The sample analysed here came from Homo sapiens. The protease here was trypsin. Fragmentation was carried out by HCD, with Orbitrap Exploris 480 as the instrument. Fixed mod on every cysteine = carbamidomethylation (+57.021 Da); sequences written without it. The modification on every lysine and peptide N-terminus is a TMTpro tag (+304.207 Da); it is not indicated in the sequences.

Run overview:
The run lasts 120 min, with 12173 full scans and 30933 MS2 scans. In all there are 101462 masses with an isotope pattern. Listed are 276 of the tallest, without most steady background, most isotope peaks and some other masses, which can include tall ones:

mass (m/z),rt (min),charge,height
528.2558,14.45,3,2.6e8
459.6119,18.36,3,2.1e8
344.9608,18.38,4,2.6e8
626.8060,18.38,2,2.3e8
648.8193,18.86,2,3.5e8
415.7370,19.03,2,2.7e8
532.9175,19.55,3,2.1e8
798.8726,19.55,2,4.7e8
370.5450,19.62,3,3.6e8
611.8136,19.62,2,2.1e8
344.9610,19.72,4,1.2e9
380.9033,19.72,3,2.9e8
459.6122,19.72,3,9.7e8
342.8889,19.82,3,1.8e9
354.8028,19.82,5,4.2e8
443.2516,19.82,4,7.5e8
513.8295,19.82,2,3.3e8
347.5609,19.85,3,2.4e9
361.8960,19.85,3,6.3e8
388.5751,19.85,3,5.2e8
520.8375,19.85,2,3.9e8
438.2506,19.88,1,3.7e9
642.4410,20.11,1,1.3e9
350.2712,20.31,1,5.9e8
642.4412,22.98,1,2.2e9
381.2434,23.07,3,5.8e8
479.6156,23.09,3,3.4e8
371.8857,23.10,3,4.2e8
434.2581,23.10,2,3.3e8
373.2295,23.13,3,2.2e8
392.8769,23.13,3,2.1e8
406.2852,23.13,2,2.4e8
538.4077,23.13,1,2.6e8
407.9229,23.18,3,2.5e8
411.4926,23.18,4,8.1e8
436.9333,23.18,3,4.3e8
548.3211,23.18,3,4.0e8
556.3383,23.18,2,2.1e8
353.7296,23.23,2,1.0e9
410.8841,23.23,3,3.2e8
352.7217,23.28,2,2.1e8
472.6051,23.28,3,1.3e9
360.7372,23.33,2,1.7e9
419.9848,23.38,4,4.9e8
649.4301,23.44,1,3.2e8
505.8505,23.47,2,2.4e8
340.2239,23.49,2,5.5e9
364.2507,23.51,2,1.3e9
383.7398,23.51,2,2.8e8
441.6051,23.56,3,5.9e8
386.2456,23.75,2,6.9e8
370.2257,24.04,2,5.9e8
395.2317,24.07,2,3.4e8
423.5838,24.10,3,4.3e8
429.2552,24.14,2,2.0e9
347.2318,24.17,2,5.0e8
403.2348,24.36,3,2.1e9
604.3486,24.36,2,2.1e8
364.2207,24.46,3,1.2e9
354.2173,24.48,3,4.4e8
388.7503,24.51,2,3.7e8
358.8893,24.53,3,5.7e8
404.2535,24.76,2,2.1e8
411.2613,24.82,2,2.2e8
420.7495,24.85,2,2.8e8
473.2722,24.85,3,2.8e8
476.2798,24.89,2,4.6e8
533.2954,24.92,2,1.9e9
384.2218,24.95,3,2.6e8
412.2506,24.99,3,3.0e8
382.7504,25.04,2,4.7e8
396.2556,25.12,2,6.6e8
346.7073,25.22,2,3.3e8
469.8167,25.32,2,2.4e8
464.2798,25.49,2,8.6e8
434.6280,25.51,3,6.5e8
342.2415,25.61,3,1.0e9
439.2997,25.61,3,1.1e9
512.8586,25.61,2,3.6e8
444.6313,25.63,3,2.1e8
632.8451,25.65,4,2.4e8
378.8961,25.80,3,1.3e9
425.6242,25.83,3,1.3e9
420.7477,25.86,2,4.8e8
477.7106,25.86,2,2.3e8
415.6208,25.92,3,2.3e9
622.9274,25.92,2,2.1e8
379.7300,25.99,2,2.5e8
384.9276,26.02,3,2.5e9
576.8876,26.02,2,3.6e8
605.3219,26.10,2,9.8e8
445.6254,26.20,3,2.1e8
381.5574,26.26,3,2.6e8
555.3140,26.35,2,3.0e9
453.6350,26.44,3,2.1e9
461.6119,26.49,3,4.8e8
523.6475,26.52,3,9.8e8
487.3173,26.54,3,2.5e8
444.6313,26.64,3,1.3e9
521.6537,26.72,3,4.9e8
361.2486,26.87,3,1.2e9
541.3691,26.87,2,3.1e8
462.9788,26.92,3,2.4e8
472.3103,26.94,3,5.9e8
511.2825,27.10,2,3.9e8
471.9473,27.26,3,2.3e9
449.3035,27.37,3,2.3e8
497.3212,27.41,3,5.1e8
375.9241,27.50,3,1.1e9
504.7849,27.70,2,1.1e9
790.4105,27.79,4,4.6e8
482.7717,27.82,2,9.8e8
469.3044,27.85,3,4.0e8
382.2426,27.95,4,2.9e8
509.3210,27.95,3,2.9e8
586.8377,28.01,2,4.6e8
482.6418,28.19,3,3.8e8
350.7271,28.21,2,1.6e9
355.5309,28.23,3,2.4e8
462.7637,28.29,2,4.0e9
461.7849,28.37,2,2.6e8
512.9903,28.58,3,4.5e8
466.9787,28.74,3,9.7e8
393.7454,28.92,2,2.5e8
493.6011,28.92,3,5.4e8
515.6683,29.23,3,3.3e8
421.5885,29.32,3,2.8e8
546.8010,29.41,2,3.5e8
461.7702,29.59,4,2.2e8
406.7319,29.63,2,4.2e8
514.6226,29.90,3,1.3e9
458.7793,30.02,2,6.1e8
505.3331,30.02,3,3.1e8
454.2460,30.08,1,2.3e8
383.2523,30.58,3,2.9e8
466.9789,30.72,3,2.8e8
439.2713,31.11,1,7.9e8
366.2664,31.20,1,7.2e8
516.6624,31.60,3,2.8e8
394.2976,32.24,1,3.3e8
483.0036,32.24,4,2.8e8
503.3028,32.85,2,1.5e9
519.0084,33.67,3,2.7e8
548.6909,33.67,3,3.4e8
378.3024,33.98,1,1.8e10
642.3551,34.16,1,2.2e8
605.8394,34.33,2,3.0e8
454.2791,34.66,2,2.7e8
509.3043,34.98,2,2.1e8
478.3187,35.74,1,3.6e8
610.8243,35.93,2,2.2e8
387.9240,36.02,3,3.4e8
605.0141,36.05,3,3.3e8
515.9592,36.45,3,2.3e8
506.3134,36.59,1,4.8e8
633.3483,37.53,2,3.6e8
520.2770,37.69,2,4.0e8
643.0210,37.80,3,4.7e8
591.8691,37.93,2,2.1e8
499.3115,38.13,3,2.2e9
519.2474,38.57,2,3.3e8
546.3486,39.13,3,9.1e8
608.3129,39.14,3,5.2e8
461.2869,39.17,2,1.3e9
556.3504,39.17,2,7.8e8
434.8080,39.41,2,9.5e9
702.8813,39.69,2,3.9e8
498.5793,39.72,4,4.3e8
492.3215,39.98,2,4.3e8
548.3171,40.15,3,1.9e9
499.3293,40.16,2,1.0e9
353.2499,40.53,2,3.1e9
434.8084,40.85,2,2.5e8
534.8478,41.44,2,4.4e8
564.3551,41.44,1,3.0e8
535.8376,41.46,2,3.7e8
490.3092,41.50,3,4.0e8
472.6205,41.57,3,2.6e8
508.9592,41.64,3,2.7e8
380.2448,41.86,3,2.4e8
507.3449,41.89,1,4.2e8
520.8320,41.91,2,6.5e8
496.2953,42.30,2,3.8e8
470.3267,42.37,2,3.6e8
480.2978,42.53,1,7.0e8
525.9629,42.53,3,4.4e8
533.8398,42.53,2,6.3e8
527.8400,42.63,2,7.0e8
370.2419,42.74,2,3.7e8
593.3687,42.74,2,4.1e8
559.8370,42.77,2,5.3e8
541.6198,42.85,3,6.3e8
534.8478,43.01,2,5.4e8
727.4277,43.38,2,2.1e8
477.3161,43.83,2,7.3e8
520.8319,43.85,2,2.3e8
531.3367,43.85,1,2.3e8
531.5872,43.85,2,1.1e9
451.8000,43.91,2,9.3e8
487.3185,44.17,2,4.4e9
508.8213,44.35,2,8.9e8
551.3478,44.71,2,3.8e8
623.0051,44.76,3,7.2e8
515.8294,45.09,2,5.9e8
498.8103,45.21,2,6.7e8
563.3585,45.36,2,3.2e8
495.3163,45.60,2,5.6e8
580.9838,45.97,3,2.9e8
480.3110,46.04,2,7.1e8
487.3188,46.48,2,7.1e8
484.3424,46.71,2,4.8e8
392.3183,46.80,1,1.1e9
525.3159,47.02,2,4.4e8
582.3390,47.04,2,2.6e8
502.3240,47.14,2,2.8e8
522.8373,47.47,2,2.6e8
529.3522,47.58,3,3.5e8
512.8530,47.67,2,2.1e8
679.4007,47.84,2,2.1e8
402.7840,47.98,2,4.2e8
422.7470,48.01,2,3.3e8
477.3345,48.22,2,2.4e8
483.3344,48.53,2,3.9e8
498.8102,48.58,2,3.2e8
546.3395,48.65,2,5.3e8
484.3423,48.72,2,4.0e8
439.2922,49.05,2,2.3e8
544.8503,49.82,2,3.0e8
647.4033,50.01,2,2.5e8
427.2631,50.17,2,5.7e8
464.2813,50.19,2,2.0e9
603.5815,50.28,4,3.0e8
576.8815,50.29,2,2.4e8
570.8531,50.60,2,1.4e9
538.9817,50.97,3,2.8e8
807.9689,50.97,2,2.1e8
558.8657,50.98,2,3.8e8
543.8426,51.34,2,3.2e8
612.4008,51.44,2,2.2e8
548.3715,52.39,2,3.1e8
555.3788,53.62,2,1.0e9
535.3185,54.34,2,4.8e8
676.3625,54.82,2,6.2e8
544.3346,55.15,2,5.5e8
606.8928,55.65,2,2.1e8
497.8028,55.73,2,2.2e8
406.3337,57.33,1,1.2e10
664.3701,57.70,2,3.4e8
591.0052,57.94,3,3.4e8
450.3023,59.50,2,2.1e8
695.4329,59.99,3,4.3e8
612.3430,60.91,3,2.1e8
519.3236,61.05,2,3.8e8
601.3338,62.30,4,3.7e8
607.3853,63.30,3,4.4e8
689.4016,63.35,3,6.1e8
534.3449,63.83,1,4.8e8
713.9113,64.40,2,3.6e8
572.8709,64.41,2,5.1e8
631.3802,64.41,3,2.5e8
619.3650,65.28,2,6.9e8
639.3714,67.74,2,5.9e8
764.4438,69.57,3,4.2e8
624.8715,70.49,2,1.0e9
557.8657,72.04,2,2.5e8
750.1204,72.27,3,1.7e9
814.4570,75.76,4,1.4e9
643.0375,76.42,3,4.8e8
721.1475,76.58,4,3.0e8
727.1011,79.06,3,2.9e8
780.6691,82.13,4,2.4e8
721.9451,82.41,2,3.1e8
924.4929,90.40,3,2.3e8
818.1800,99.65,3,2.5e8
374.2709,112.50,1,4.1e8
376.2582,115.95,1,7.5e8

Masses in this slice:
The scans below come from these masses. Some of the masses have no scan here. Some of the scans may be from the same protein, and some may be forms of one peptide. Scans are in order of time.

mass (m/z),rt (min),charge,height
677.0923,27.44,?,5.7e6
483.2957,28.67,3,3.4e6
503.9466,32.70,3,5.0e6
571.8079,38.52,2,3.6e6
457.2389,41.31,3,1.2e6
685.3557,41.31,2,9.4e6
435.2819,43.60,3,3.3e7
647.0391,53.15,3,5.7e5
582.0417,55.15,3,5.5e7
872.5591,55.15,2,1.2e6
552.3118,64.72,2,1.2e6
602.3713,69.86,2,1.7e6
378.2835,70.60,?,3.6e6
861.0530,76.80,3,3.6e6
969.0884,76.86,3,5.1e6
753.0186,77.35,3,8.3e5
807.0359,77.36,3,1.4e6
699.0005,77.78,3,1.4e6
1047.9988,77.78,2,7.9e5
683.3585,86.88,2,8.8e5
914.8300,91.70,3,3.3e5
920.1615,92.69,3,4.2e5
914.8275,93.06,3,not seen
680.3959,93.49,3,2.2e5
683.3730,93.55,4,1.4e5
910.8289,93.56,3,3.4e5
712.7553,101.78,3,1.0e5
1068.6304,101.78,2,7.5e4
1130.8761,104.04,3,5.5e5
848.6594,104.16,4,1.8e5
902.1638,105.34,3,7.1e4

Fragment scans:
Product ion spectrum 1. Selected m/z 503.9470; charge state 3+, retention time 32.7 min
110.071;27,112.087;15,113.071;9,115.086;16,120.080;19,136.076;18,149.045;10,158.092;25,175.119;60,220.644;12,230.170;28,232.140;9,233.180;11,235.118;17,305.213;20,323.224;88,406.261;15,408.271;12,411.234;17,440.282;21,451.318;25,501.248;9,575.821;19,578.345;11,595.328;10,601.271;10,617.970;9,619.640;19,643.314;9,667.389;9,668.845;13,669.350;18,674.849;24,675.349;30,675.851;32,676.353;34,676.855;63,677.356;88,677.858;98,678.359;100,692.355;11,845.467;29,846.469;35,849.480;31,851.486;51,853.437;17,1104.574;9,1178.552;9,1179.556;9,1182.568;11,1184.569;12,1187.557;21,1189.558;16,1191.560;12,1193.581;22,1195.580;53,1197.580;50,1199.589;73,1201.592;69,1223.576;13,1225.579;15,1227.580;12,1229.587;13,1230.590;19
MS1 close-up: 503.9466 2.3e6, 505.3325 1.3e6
Potential peptides: unidentified

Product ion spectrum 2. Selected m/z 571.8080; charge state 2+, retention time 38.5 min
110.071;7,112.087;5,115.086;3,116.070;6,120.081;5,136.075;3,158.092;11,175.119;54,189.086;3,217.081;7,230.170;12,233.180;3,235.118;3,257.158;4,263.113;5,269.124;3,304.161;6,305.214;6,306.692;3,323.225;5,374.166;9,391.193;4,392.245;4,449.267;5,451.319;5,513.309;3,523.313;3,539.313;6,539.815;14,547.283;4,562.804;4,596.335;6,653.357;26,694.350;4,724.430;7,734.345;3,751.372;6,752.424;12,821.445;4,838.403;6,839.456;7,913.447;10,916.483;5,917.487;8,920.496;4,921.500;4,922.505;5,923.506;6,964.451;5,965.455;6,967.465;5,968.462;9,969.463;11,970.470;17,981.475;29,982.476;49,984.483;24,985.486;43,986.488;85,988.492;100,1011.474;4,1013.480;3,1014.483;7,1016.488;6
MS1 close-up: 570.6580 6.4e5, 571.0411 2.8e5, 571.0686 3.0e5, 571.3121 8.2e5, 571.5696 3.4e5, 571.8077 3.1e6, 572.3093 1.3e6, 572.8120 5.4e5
Potential peptides:
1. SGFGVSER, 99%
Protein: Junctophilin-2 (JPH2, Q9BR39)
Matched peaks:
175.119 → y1
304.161 → y2
391.193 → y3
547.283 → y5
694.350 → y6
751.372 → y7
392.245 → b1
449.267 → b2
596.335 → b3
653.357 → b4
752.424 → b5
839.456 → b6
158.092 → y1-NH3
374.166 → y3-NH3
734.345 → y7-NH3
821.445 → b6-H2O
724.430 → a5
562.804 → precursor-H2O^2
112.087 → imm. R-NH3
120.081 → imm. F
305.214 → intact tag

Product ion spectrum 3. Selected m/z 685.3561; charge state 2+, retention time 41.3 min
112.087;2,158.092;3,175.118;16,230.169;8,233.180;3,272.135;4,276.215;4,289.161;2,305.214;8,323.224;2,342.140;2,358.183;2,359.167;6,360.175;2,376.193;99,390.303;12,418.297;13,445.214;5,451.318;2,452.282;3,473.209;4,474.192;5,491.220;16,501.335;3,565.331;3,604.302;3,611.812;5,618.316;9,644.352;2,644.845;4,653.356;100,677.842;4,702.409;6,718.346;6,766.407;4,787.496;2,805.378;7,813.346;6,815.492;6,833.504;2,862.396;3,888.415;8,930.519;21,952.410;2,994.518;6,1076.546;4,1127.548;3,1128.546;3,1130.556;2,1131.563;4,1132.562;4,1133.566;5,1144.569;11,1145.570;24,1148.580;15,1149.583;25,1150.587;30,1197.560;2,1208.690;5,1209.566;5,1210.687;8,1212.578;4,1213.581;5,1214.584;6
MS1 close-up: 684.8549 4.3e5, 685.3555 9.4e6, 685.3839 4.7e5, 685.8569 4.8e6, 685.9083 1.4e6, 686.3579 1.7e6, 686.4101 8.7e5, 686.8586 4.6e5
Potential peptides:
1. LM(ox)SNLDSNR, 99%
Protein: Protein S100-A4 (S100A4, P26447)
Matched peaks:
175.118 → y1
289.161 → y2
376.193 → y3
491.220 → y4
604.302 → y5
718.346 → y6
805.378 → y7
952.410 → y8
418.297 → b1
565.331 → b2
766.407 → b4
994.518 → b6
158.092 → y1-NH3
272.135 → y2-NH3
358.183 → y3-H2O
359.167 → y3-NH3
473.209 → y4-H2O
474.192 → y4-NH3
888.415 → y8-CH4SO
501.335 → b2-CH4SO
702.409 → b4-CH4SO
815.492 → b5-CH4SO
930.519 → b6-CH4SO
390.303 → a1
653.356 → precursor-CH4SO^2
112.087 → imm. R-NH3
305.214 → intact tag

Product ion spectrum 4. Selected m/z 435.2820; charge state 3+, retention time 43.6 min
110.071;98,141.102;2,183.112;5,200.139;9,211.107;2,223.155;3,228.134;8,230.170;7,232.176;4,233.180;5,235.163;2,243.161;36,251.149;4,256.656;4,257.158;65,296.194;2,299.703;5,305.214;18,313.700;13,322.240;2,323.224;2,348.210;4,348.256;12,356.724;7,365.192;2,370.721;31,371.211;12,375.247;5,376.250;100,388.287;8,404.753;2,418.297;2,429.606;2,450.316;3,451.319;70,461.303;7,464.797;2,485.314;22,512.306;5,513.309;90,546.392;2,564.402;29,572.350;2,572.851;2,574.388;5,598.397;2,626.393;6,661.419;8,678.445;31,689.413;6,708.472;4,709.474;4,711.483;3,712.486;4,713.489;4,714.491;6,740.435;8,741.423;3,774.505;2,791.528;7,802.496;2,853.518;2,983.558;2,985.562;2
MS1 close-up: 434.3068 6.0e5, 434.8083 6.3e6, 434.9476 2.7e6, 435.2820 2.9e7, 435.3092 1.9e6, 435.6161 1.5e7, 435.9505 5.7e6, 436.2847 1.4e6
Potential peptides:
1. AHLAGVK, 80%
Protein: Nucleoprotein TPR (TPR, P12270), if the peptide is right
Matched peaks:
451.319 → y1
678.445 → y4
791.528 → y5
464.797 → y6^2
376.250 → b1
513.309 → b2
257.158 → b2^2
626.393 → b3
313.700 → b3^2
853.518 → b6
661.419 → y4-NH3
774.505 → y5-NH3
348.256 → a1
485.314 → a2
598.397 → a3
429.606 → precursor-NH3^3
223.155 → int(HL-CO)
228.134 → int(AGV)
251.149 → int(HL)
110.071 → imm. H
305.214 → intact tag

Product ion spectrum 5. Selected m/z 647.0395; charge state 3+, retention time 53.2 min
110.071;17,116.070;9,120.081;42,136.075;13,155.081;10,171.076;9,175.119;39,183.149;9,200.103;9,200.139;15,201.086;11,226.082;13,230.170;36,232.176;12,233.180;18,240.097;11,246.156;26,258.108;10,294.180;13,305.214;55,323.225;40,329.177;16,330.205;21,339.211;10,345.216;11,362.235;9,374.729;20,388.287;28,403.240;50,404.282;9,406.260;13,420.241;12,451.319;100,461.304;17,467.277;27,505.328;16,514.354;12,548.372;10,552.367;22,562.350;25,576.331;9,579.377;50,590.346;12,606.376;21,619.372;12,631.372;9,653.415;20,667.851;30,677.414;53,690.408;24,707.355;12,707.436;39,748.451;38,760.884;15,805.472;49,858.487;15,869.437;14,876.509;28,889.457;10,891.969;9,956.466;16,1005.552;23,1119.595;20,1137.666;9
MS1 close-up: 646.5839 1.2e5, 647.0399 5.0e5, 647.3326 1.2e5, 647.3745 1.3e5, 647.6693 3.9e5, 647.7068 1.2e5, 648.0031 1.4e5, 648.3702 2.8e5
Potential peptides:
1. TVTAAGAENIQQK, 99%
Protein: Sister chromatid cohesion protein PDS5 homolog A (PDS5A, Q29RF7)
Matched peaks:
451.319 → y1
579.377 → y2
707.436 → y3
406.260 → b1
505.328 → b2
606.376 → b3
677.414 → b4
748.451 → b5
805.472 → b6
876.509 → b7
1005.552 → b8
1119.595 → b9
562.350 → y2-NH3
690.408 → y3-NH3
200.103 → int(AAG)
240.097 → int(GAE-H2O)
258.108 → int(GAE)
305.214 → intact tag

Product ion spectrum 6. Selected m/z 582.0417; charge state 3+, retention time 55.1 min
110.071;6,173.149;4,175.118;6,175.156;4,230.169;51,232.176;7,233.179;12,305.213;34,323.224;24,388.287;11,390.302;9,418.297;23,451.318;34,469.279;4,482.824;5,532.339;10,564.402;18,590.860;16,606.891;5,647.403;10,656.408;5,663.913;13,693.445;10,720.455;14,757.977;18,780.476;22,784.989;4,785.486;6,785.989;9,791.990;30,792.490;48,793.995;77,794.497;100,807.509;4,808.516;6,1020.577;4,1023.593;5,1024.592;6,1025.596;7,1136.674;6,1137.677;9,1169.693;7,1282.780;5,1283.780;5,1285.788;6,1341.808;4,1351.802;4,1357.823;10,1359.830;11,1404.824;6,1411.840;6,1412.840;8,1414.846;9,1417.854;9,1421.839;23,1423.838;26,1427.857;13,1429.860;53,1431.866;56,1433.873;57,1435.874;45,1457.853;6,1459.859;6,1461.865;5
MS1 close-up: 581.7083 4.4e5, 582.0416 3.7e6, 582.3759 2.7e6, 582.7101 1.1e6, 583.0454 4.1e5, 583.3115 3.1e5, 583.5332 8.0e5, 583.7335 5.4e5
Potential peptides:
1. LNKSELK, 99%
Protein: Protein S100-A4 (S100A4, P26447)
Matched peaks:
451.318 → y1
564.402 → y2
693.445 → y3
780.476 → y4
606.891 → y5^2
663.913 → y6^2
418.297 → b1
532.339 → b2
482.824 → b3^2
590.860 → b5^2
647.403 → b6^2
390.302 → a1
305.213 → intact tag

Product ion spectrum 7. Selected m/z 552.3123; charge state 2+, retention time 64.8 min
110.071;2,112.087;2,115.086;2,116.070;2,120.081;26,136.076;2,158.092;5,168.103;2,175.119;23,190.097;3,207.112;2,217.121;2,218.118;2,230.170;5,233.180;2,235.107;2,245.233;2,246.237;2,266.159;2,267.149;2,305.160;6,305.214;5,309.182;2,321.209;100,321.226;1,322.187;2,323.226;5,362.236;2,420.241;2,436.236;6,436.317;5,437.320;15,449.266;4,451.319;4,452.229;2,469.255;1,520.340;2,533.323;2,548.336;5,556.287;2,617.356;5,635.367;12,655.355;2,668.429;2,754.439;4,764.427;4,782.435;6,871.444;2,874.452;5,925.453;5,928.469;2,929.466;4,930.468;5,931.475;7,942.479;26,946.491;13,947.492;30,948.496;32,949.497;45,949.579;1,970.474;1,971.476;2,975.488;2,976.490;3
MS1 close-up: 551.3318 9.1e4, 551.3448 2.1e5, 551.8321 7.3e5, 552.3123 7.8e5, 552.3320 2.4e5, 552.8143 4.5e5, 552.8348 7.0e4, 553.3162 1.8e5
Potential peptides:
1. GSVSFFR, 99%
Protein: Microfibril-associated glycoprotein 4 (MFAP4, P55083)
Matched peaks:
175.119 → y1
322.187 → y2
469.255 → y3
556.287 → y4
655.355 → y5
362.236 → b1
449.266 → b2
548.336 → b3
635.367 → b4
782.435 → b5
158.092 → y1-NH3
305.160 → y2-NH3
452.229 → y3-NH3
617.356 → b4-H2O
764.427 → b5-H2O
520.340 → a3
754.439 → a5
112.087 → imm. R-NH3
120.081 → imm. F
305.214 → intact tag

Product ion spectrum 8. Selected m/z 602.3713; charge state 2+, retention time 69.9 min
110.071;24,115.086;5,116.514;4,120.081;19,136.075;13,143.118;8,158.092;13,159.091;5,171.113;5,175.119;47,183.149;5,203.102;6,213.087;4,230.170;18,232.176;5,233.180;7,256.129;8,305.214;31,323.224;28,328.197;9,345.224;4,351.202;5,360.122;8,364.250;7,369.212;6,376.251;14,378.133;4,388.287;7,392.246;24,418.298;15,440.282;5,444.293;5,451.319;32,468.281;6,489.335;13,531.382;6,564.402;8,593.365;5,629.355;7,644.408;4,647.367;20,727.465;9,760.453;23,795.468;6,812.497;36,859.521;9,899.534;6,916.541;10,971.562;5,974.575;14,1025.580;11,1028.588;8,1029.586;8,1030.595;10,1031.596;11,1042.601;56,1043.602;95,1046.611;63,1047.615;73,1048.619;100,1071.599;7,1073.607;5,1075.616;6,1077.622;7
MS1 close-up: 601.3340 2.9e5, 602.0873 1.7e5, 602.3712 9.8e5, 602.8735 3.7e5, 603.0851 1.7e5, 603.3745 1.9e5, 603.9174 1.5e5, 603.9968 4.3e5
Potential peptides:
1. SPASLVGLR, 99%
Protein: Syntenin-1 (SDCBP, O00560)
Matched peaks:
175.119 → y1
345.224 → y3
444.293 → y4
644.408 → y6
812.497 → y8
392.246 → b1
647.367 → b4
760.453 → b5
859.521 → b6
916.541 → b7
158.092 → y1-NH3
328.197 → y3-NH3
795.468 → y8-NH3
629.355 → b4-H2O
364.250 → a1
593.365 → precursor-H2O^2
256.129 → int(PAS)
369.212 → int(PASL)
468.281 → int(PASLV)
305.214 → intact tag

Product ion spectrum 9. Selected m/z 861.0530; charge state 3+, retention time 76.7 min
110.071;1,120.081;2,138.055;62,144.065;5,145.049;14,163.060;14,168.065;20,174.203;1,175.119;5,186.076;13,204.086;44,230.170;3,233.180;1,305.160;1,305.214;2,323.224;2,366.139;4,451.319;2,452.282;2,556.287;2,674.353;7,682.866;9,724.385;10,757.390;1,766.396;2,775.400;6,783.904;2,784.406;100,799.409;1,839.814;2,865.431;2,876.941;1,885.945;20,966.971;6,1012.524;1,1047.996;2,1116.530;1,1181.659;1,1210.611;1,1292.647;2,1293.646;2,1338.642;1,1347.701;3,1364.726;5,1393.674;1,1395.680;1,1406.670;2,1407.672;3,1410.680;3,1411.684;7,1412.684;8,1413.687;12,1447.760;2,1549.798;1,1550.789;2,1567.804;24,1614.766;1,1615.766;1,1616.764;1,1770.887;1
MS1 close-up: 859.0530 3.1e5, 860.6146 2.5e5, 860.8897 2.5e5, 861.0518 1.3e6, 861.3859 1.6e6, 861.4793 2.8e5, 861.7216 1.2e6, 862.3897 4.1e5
Potential peptides:
1. FN(HexNAc2Hex5)GSVSFFR, 90%
Protein: Microfibril-associated glycoprotein 4 (MFAP4, P55083)
Matched peaks:
175.119 → y1
556.287 → y4
799.409 → y7
452.282 → b1
305.160 → y2-NH3
724.385 → y6-H2O
138.055 → HexNAc fragment oxonium
144.065 → HexNAc fragment oxonium
168.065 → HexNAc-2H2O oxonium
186.076 → HexNAc-H2O oxonium
204.086 → HexNAc oxonium
366.139 → HexHexNAc oxonium
682.866 → Y0^2
784.406 → Y1^2
885.945 → Y2^2
966.971 → Y3^2
1047.996 → Y4^2
1364.726 → Y0
1567.804 → Y1
1770.887 → Y2
120.081 → imm. F
305.214 → intact tag

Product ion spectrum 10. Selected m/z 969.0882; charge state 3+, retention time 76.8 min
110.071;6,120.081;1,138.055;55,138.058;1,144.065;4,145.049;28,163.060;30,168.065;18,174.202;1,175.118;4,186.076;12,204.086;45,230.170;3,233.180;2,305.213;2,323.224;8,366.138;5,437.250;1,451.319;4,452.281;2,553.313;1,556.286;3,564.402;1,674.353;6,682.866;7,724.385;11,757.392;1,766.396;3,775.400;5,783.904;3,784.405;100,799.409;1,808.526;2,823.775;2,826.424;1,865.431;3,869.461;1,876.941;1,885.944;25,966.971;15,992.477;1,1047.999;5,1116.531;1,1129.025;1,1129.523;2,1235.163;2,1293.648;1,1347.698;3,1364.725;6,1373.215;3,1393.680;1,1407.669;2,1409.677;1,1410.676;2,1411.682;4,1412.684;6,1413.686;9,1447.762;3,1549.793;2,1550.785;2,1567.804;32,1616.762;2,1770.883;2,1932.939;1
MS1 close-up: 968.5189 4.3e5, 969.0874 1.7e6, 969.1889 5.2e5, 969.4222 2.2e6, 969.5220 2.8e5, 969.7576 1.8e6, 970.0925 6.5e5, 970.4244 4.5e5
Potential peptides:
1. FN(HexNAc2Hex7)GSVSFFR, 90%
Protein: Microfibril-associated glycoprotein 4 (MFAP4, P55083)
Matched peaks:
175.118 → y1
556.286 → y4
799.409 → y7
452.281 → b1
724.385 → y6-H2O
138.055 → HexNAc fragment oxonium
144.065 → HexNAc fragment oxonium
168.065 → HexNAc-2H2O oxonium
186.076 → HexNAc-H2O oxonium
204.086 → HexNAc oxonium
366.138 → HexHexNAc oxonium
682.866 → Y0^2
784.405 → Y1^2
885.944 → Y2^2
966.971 → Y3^2
1047.999 → Y4^2
1129.025 → Y5^2
1364.725 → Y0
1567.804 → Y1
1770.883 → Y2
1932.939 → Y3
120.081 → imm. F
305.213 → intact tag
1129.523 → Y5^2 iso1

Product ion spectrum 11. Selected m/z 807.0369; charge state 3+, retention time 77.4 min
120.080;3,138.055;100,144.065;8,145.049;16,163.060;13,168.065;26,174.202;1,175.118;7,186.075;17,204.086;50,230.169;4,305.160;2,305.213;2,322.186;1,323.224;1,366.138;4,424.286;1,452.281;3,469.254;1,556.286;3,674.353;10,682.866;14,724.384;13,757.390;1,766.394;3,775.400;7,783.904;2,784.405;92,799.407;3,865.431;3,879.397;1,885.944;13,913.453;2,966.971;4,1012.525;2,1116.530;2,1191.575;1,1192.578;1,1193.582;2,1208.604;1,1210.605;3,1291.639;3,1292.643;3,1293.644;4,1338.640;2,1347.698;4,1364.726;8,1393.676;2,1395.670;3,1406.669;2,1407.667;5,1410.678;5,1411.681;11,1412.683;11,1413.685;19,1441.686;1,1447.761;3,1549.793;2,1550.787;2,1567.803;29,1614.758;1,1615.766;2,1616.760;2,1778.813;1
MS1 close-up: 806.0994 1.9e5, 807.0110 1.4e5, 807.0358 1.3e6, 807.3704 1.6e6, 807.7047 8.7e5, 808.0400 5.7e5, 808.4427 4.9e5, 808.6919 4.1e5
Potential peptides:
1. FN(HexNAc2Hex4)GSVSFFR, 90%
Protein: Microfibril-associated glycoprotein 4 (MFAP4, P55083)
Matched peaks:
175.118 → y1
322.186 → y2
469.254 → y3
556.286 → y4
799.407 → y7
913.453 → y8
452.281 → b1
305.160 → y2-NH3
424.286 → a1
138.055 → HexNAc fragment oxonium
144.065 → HexNAc fragment oxonium
168.065 → HexNAc-2H2O oxonium
186.075 → HexNAc-H2O oxonium
204.086 → HexNAc oxonium
366.138 → HexHexNAc oxonium
682.866 → Y0^2
784.405 → Y1^2
885.944 → Y2^2
966.971 → Y3^2
1364.726 → Y0
1567.803 → Y1
120.080 → imm. F
305.213 → intact tag

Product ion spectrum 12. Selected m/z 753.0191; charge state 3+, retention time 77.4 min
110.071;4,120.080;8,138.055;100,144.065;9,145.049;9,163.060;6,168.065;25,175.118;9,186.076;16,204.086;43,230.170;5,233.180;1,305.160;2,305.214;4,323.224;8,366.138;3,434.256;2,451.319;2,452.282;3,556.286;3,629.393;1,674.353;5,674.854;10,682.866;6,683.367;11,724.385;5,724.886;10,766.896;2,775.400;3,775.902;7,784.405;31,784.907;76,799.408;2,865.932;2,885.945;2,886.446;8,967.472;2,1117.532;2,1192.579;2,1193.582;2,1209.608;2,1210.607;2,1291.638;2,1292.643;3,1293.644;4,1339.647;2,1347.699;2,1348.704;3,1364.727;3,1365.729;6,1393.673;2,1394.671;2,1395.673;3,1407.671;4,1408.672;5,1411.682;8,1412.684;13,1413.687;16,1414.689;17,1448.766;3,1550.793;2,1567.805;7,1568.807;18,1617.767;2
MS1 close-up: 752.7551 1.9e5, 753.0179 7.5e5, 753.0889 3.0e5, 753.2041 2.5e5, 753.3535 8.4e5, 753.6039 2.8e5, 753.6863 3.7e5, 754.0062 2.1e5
Potential peptides:
1. FN(HexNAc2Hex3)GSVSFFR, 90%
Protein: Microfibril-associated glycoprotein 4 (MFAP4, P55083)
Matched peaks:
175.118 → y1
556.286 → y4
799.408 → y7
452.282 → b1
305.160 → y2-NH3
724.385 → y6-H2O
138.055 → HexNAc fragment oxonium
144.065 → HexNAc fragment oxonium
168.065 → HexNAc-2H2O oxonium
186.076 → HexNAc-H2O oxonium
204.086 → HexNAc oxonium
366.138 → HexHexNAc oxonium
682.866 → Y0^2
784.405 → Y1^2
885.945 → Y2^2
1364.727 → Y0
1567.805 → Y1
120.080 → imm. F
305.214 → intact tag

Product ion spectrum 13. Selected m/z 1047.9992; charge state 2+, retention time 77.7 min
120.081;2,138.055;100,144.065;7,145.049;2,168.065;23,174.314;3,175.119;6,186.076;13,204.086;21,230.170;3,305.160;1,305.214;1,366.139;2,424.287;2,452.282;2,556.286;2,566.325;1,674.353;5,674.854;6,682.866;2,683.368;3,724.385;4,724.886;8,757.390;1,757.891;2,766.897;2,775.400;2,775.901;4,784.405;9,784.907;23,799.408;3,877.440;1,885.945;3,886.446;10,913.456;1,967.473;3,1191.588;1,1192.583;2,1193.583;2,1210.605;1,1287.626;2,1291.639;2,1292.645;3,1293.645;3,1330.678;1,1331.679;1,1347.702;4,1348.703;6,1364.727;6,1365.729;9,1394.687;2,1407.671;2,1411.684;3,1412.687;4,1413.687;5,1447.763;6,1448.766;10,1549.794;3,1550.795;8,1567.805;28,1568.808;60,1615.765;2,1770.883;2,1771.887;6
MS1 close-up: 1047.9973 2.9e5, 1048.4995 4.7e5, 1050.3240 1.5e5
Potential peptides:
1. FN(HexNAc2Hex2)GSVSFFR, 90%
Protein: Microfibril-associated glycoprotein 4 (MFAP4, P55083)
Matched peaks:
175.119 → y1
556.286 → y4
799.408 → y7
913.456 → y8
452.282 → b1
566.325 → b2
305.160 → y2-NH3
424.287 → a1
138.055 → HexNAc fragment oxonium
144.065 → HexNAc fragment oxonium
168.065 → HexNAc-2H2O oxonium
186.076 → HexNAc-H2O oxonium
204.086 → HexNAc oxonium
366.139 → HexHexNAc oxonium
682.866 → Y0^2
784.405 → Y1^2
885.945 → Y2^2
1364.727 → Y0
1567.805 → Y1
1770.883 → Y2
120.081 → imm. F
305.214 → intact tag
683.368 → Y0^2 iso1
1365.729 → Y0 iso1

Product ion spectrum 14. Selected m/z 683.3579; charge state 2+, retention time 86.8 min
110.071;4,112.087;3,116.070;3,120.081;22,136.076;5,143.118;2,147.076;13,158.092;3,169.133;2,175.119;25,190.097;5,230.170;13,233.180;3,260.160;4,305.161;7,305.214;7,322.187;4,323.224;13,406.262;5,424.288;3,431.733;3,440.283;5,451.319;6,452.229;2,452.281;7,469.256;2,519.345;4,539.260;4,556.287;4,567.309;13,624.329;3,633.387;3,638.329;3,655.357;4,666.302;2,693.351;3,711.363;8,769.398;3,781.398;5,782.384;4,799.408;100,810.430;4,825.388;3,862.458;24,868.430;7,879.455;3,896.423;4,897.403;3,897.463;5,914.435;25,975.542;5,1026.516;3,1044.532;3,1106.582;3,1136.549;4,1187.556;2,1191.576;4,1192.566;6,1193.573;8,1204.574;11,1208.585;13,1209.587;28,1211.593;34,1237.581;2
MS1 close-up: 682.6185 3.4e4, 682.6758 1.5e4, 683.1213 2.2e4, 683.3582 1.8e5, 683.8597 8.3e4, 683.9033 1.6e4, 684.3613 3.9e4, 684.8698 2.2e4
Against scan 7, this peptide measures about 262.09 Da heavier. Recurring here: scan 7's y1, y2, y3, y4 and y5. Shifted by that mass: that scan's b1 to 624.329 (b3 here), b2 to 711.363 (b4 here), b3 to 810.430 (b5 here), b4 to 897.463 (b6 here), b5 to 1044.532 (b7 here).
Potential peptides:
1. FN(deam)GSVSFFR, 99%
Protein: Microfibril-associated glycoprotein 4 (MFAP4, P55083)
Matched peaks:
175.119 → y1
322.187 → y2
469.256 → y3
556.287 → y4
655.357 → y5
799.408 → y7
914.435 → y8
452.281 → b1
567.309 → b2
624.329 → b3
711.363 → b4
810.430 → b5
897.463 → b6
1044.532 → b7
158.092 → y1-NH3
305.161 → y2-NH3
452.229 → y3-NH3
539.260 → y4-NH3
638.329 → y5-NH3
781.398 → y7-H2O
782.384 → y7-NH3
896.423 → y8-H2O
897.403 → y8-NH3
693.351 → b4-H2O
879.455 → b6-H2O
1026.516 → b7-H2O
424.288 → a1
112.087 → imm. R-NH3
120.081 → imm. F
305.214 → intact tag

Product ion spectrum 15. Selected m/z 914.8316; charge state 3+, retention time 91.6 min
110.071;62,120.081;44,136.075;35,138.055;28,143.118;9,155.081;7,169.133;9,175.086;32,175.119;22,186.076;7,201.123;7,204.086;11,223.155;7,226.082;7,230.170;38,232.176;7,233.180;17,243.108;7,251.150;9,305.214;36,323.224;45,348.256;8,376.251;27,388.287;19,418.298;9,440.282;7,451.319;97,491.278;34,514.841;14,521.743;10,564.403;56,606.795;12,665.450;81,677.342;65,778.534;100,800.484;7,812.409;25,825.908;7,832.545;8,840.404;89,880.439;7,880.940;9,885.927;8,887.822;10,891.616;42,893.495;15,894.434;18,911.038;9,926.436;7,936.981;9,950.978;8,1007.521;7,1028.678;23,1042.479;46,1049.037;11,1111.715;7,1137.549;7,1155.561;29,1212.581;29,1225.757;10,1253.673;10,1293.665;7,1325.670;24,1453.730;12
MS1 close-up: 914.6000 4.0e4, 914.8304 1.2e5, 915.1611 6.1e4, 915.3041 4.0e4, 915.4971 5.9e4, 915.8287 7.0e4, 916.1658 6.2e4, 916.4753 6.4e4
Potential peptides:
1. ADGEYW(ox)LGLQNM(ox)HLLTLK, 90%
Protein: Microfibril-associated glycoprotein 4 (MFAP4, P55083)
Matched peaks:
451.319 → y1
564.403 → y2
665.450 → y3
778.534 → y4
891.616 → y5
1028.678 → y6
514.841 → y6^2
376.251 → b1
491.278 → b2
677.342 → b4
840.404 → b5
1042.479 → b6
1155.561 → b7
1212.581 → b8
1325.670 → b9
1453.730 → b10
926.436 → b13^2
1111.715 → y7-CH4SO
1225.757 → y8-CH4SO
1137.549 → b7-H2O
348.256 → a1
812.409 → a5
893.495 → precursor-CH4SO^3
223.155 → int(HL-CO)
243.108 → int(QN)
251.150 → int(HL)
110.071 → imm. H
136.075 → imm. Y
305.214 → intact tag

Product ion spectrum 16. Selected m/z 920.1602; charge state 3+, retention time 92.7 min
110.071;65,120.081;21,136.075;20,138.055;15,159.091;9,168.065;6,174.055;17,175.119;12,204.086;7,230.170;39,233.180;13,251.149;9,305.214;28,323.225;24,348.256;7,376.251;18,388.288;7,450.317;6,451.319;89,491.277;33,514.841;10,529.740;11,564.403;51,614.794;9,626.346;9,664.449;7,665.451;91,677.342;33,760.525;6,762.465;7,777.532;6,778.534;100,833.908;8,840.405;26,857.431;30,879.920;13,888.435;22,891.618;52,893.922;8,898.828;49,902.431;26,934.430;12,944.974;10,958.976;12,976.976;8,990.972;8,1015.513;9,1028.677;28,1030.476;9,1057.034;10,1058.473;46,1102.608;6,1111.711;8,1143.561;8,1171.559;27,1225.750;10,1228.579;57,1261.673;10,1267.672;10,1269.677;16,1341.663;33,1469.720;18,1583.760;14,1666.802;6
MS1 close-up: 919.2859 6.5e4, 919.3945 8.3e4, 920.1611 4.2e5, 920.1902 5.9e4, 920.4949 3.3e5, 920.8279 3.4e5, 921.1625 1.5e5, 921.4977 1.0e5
Against scan 15, the neutral mass is about 15.99 Da heavier. Shared peaks include that scan's b5, y1, y2, y3, y4, y5, y6 and y6^2. Shifted by that mass: that scan's b6 to 1058.473, b7 to 1171.559, b8 to 1228.579, b9 to 1341.663, b10 to 1469.720.
Potential peptides:
1. ADGEYW(diox)LGLQNM(ox)HLLTLK, 90%
Protein: Microfibril-associated glycoprotein 4 (MFAP4, P55083)
Matched peaks:
451.319 → y1
564.403 → y2
665.451 → y3
778.534 → y4
891.618 → y5
1028.677 → y6
514.841 → y6^2
376.251 → b1
491.277 → b2
677.342 → b4
840.405 → b5
1058.473 → b6
1171.559 → b7
1228.579 → b8
1341.663 → b9
1469.720 → b10
1583.760 → b11
934.430 → b13^2
990.972 → b14^2
760.525 → y4-H2O
1111.711 → y7-CH4SO
1225.750 → y8-CH4SO
1666.802 → b12-CH4SO
348.256 → a1
1030.476 → a6
1143.561 → a7
898.828 → precursor-CH4SO^3
251.149 → int(HL)
110.071 → imm. H
136.075 → imm. Y
159.091 → imm. W
305.214 → intact tag

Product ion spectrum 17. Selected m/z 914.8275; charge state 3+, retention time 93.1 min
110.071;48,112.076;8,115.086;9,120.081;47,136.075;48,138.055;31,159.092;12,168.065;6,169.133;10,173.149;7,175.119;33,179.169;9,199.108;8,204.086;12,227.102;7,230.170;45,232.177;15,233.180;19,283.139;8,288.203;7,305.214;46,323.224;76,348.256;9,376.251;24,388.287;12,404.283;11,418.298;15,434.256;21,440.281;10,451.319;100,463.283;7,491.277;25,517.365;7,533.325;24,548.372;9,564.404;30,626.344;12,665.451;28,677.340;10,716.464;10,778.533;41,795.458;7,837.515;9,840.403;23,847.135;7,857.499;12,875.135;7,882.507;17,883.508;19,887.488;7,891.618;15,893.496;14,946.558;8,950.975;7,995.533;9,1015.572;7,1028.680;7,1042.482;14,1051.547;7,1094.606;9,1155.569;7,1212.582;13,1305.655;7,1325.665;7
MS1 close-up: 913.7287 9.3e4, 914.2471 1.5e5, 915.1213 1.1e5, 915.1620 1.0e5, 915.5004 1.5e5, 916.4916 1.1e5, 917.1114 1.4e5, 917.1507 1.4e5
Same precursor as scan 15. Recurring here: scan 15's b8, b9, y1, y2, y3, y4, y5 and y6.
Potential peptides:
1. ADGEYW(ox)LGLQNM(ox)HLLTLK, 90%
Protein: Microfibril-associated glycoprotein 4 (MFAP4, P55083)
Matched peaks:
451.319 → y1
564.404 → y2
665.451 → y3
778.533 → y4
891.618 → y5
1028.680 → y6
376.251 → b1
491.277 → b2
677.340 → b4
840.403 → b5
1042.482 → b6
1155.569 → b7
1212.582 → b8
1325.665 → b9
348.256 → a1
463.283 → a2
893.496 → precursor-CH4SO^3
110.071 → imm. H
136.075 → imm. Y
159.092 → imm. W
305.214 → intact tag

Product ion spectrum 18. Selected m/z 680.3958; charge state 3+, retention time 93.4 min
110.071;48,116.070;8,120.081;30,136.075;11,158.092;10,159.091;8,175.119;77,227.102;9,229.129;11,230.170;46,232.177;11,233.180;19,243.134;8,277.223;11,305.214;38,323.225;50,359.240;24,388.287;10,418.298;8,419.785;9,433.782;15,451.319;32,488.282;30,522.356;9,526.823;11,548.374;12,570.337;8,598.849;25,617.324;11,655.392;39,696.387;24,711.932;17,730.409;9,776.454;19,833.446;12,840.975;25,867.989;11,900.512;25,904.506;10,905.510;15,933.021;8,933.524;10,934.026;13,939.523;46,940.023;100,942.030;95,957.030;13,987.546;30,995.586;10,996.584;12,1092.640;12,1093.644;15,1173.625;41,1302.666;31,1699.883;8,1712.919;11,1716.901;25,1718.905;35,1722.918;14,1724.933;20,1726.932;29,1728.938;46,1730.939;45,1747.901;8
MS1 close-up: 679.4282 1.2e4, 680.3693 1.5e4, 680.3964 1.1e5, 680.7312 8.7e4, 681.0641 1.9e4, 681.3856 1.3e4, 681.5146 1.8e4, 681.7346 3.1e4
Potential peptides:
1. KEWSGLLEELAR, 99%
Protein: ATP-dependent 6-phosphofructokinase, platelet type (PFKP, Q01813)
Matched peaks:
175.119 → y1
359.240 → y3
488.282 → y4
617.324 → y5
730.409 → y6
900.512 → y8
987.546 → y9
1173.625 → y10
1302.666 → y11
433.782 → b2^2
526.823 → b3^2
570.337 → b4^2
598.849 → b5^2
655.392 → b6^2
711.932 → b7^2
776.454 → b8^2
840.975 → b9^2
158.092 → y1-NH3
229.129 → y2-NH3
159.091 → imm. W
305.214 → intact tag

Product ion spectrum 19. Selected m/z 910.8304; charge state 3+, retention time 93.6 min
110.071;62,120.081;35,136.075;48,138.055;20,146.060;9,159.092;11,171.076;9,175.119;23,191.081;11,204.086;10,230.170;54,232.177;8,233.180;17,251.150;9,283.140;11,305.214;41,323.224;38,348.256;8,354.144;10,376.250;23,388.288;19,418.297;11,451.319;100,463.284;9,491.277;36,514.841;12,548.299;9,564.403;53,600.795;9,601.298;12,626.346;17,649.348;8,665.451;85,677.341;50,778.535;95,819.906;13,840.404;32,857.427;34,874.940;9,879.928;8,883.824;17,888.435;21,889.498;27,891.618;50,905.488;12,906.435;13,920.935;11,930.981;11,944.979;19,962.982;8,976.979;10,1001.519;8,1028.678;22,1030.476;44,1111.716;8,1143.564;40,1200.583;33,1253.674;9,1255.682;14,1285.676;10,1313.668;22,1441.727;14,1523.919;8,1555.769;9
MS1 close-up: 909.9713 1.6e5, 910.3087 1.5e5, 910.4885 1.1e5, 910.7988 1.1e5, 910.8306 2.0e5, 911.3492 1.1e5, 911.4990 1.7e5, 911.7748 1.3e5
Compared with scan 17, the neutral mass is about 11.99 Da lighter. The peaks in common include scan 17's b4, b5, y1, y2, y3, y4, y5 and y6. Shifted by that mass: scan 17's b6 to 1030.476, b7 to 1143.564, b8 to 1200.583, b9 to 1313.668.
Potential peptides:
1. ADGEYW(kyn)LGLQNM(ox)HLLTLK, 90%
Protein: Microfibril-associated glycoprotein 4 (MFAP4, P55083)
Matched peaks:
451.319 → y1
564.403 → y2
665.451 → y3
778.535 → y4
891.618 → y5
1028.678 → y6
514.841 → y6^2
376.250 → b1
491.277 → b2
548.299 → b3
677.341 → b4
840.404 → b5
1030.476 → b6
1143.564 → b7
1200.583 → b8
1313.668 → b9
1441.727 → b10
1555.769 → b11
976.979 → b14^2
1111.716 → y7-CH4SO
1523.919 → y11-CH4SO
348.256 → a1
463.284 → a2
649.348 → a4
1285.676 → a9
889.498 → precursor-CH4SO^3
251.150 → int(HL)
354.144 → int(YW(kyn))
110.071 → imm. H
136.075 → imm. Y
159.092 → imm. W
305.214 → intact tag

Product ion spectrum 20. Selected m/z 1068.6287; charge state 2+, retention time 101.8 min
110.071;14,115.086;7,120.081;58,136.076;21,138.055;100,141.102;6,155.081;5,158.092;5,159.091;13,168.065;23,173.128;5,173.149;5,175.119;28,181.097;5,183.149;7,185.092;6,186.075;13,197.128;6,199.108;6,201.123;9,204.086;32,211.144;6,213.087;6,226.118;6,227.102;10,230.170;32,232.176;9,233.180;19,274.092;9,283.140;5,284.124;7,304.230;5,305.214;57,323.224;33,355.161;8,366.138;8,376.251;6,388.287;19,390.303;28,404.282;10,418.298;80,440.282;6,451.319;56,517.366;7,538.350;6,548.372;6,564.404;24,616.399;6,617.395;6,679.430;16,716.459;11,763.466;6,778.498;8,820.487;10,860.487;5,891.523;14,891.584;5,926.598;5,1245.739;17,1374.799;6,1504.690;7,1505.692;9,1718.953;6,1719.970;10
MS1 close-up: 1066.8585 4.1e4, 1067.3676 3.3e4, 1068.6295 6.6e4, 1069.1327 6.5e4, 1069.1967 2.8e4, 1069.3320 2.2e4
Potential peptides:
1. LPTFGAPEQLVDLK, 99%
Protein: E3 ubiquitin/ISG15 ligase TRIM25 (TRIM25, Q14258)
Matched peaks:
451.319 → y1
564.404 → y2
679.430 → y3
778.498 → y4
891.584 → y5
1245.739 → y8
1718.953 → y13
418.298 → b1
616.399 → b3
763.466 → b4
820.487 → b5
891.523 → b6
390.303 → a1
226.118 → int(GAP)
355.161 → int(PEQ)
120.081 → imm. F
305.214 → intact tag
1719.970 → y13 iso1

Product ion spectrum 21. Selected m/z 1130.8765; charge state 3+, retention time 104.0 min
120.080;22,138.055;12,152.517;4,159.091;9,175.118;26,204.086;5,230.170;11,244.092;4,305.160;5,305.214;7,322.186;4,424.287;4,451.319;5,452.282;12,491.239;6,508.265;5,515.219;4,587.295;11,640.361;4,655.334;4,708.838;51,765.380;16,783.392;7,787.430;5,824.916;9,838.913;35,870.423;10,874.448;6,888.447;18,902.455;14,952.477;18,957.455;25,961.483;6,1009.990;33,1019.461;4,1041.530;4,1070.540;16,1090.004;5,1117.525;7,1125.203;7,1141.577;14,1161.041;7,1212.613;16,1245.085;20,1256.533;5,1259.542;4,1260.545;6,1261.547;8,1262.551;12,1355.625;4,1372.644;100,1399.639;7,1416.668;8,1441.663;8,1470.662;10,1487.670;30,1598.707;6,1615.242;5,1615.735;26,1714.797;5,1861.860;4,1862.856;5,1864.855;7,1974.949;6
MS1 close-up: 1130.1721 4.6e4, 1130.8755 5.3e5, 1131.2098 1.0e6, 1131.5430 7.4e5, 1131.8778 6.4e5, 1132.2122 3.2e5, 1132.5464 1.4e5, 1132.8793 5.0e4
Potential peptides:
1. FSTFDRDQDLFVQN(deam)CAALSSGAFWFR, 99%
Protein: Microfibril-associated glycoprotein 4 (MFAP4, P55083)
Matched peaks:
175.118 → y1
322.186 → y2
508.265 → y3
655.334 → y4
783.392 → y6
870.423 → y7
957.455 → y8
1070.540 → y9
1141.577 → y10
1212.613 → y11
1372.644 → y12
1487.670 → y13
1615.735 → y14
1714.797 → y15
1861.860 → y16
1974.949 → y17
1245.085 → y21^2
452.282 → b1
640.361 → b3
787.430 → b4
902.455 → b5
587.295 → b7^2
1416.668 → b9
708.838 → b9^2
765.380 → b10^2
838.913 → b11^2
888.447 → b12^2
952.477 → b13^2
1009.990 → b14^2
1090.004 → b15^2
1161.041 → b17^2
305.160 → y2-NH3
491.239 → y3-NH3
1355.625 → y12-NH3
1598.707 → y14-NH3
1041.530 → b6-NH3
1399.639 → b9-NH3
424.287 → a1
1125.203 → precursor-NH3^3
244.092 → int(DQ)
515.219 → int(DRDQ)
120.080 → imm. F
159.091 → imm. W
305.214 → intact tag
1862.856 → y16 iso1

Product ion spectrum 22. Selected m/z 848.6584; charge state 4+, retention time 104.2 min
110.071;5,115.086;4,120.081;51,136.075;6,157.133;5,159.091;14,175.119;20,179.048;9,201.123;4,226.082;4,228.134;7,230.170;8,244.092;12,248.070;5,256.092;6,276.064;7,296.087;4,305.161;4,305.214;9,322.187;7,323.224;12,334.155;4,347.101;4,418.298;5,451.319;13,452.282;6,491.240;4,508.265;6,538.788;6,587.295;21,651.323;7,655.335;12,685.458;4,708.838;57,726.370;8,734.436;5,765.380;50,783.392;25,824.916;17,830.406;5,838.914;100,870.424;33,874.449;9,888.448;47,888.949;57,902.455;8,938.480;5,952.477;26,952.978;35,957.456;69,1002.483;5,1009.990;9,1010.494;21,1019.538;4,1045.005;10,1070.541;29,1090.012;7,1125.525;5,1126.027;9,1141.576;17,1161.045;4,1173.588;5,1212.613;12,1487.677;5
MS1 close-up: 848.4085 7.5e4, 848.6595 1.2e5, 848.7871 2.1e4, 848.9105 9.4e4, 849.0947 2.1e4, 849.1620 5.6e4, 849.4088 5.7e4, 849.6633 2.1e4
Potential peptides:
1. FSTFDRDQDLFVQN(deam)CAALSSGAFWFR at M+1, 85%
Protein: Microfibril-associated glycoprotein 4 (MFAP4, P55083)
Matched peaks:
175.119 → y1
322.187 → y2
508.265 → y3
655.335 → y4
726.370 → y5
783.392 → y6
870.424 → y7
957.456 → y8
1070.541 → y9
1141.576 → y10
1212.613 → y11
1487.677 → y13
452.282 → b1
902.455 → b5
1173.588 → b7
587.295 → b7^2
651.323 → b8^2
708.838 → b9^2
765.380 → b10^2
838.914 → b11^2
888.448 → b12^2
952.477 → b13^2
1009.990 → b14^2
1090.012 → b15^2
1125.525 → b16^2
1161.045 → b17^2
305.161 → y2-NH3
491.240 → y3-NH3
201.123 → int(LS)
228.134 → int(VQ)
244.092 → int(DQ)
248.070 → int(N(deam)C-CO)
276.064 → int(N(deam)C)
334.155 → int(FW)
347.101 → int(N(deam)CA)
120.081 → imm. F
159.091 → imm. W
305.214 → intact tag
888.949 → b12^2 iso1
952.978 → b13^2 iso1
1010.494 → b14^2 iso1
1126.027 → b16^2 iso1

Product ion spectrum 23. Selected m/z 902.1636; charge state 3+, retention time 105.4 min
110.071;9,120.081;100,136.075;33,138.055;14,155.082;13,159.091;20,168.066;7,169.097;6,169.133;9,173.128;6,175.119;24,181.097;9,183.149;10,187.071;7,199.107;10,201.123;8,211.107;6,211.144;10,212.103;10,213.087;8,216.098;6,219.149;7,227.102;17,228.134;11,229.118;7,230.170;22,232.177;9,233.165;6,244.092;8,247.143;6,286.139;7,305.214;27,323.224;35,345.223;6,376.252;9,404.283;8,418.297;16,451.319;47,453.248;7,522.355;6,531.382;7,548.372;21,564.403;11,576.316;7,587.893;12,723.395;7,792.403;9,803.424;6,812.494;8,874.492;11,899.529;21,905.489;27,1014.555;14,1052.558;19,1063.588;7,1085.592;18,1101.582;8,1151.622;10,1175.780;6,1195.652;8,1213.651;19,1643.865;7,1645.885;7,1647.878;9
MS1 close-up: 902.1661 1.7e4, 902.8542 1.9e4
Relative to scan 8, this peptide measures about 1500.74 Da heavier. Recurring here: that scan's y1, y3 and y8.
Potential peptides:
1. SIDN(deam)GIFVQLVQAN(deam)SPASLVGLR, 90%
Protein: Syntenin-1 (SDCBP, O00560)
Matched peaks:
175.119 → y1
345.223 → y3
812.494 → y8
899.529 → y9
1014.555 → y10
1085.592 → y11
1213.651 → y12
792.403 → b5
905.489 → b6
1052.558 → b7
1151.622 → b8
1195.652 → y12-H2O
286.139 → int(N(deam)GI)
120.081 → imm. F
305.214 → intact tag

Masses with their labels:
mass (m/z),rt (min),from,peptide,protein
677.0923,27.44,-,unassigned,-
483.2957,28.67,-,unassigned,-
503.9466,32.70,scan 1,unassigned,-
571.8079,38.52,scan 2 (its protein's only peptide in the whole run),SGFGVSER,JPH2 (rests on one peptide)
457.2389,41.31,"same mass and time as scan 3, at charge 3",LM(ox)SNLDSNR,S100A4
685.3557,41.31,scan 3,LM(ox)SNLDSNR,S100A4
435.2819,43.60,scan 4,AHLAGVK (uncertain),"TPR, if the peptide is right"
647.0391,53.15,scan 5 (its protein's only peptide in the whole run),TVTAAGAENIQQK,PDS5A (rests on one peptide)
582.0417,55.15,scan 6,LNKSELK,S100A4
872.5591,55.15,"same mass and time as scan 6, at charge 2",LNKSELK,S100A4
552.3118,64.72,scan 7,GSVSFFR,MFAP4
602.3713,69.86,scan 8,SPASLVGLR,SDCBP
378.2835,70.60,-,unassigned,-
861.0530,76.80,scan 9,FN(HexNAc2Hex5)GSVSFFR,MFAP4
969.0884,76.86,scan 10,FN(HexNAc2Hex7)GSVSFFR,MFAP4
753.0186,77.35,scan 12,FN(HexNAc2Hex3)GSVSFFR,MFAP4
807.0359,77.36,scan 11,FN(HexNAc2Hex4)GSVSFFR,MFAP4
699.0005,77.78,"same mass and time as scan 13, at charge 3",FN(HexNAc2Hex2)GSVSFFR,MFAP4
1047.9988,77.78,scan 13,FN(HexNAc2Hex2)GSVSFFR,MFAP4
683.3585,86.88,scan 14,FN(deam)GSVSFFR,MFAP4
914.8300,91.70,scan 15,ADGEYW(ox)LGLQNM(ox)HLLTLK,MFAP4
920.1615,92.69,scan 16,ADGEYW(diox)LGLQNM(ox)HLLTLK,MFAP4
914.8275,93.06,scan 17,ADGEYW(ox)LGLQNM(ox)HLLTLK,MFAP4
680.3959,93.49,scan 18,KEWSGLLEELAR,PFKP
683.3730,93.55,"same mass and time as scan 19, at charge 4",ADGEYW(kyn)LGLQNM(ox)HLLTLK,MFAP4
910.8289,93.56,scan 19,ADGEYW(kyn)LGLQNM(ox)HLLTLK,MFAP4
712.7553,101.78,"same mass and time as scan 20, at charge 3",LPTFGAPEQLVDLK,TRIM25
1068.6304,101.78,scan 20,LPTFGAPEQLVDLK,TRIM25
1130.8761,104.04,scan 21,FSTFDRDQDLFVQN(deam)CAALSSGAFWFR,MFAP4
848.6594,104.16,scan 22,FSTFDRDQDLFVQN(deam)CAALSSGAFWFR at M+1,MFAP4
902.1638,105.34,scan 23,SIDN(deam)GIFVQLVQAN(deam)SPASLVGLR,SDCBP

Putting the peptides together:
- Scans 3 and 6: 2 peptides of Protein S100-A4 (S100A4, P26447). These scans cover residues 29-35 and 58-66 of its 101 residues.
- Scans 7, 9, 10, 11, 12, 13, 14, 15, 16, 17, 19, 21 and 22: 4 peptides of Microfibril-associated glycoprotein 4 (MFAP4, P55083). These scans cover residues 86-94, 106-123 and 185-210 of its 255 residues.
- Scans 8 and 23: 2 peptides of Syntenin-1 (SDCBP, O00560). These scans cover residues 131-153 of its 298 residues.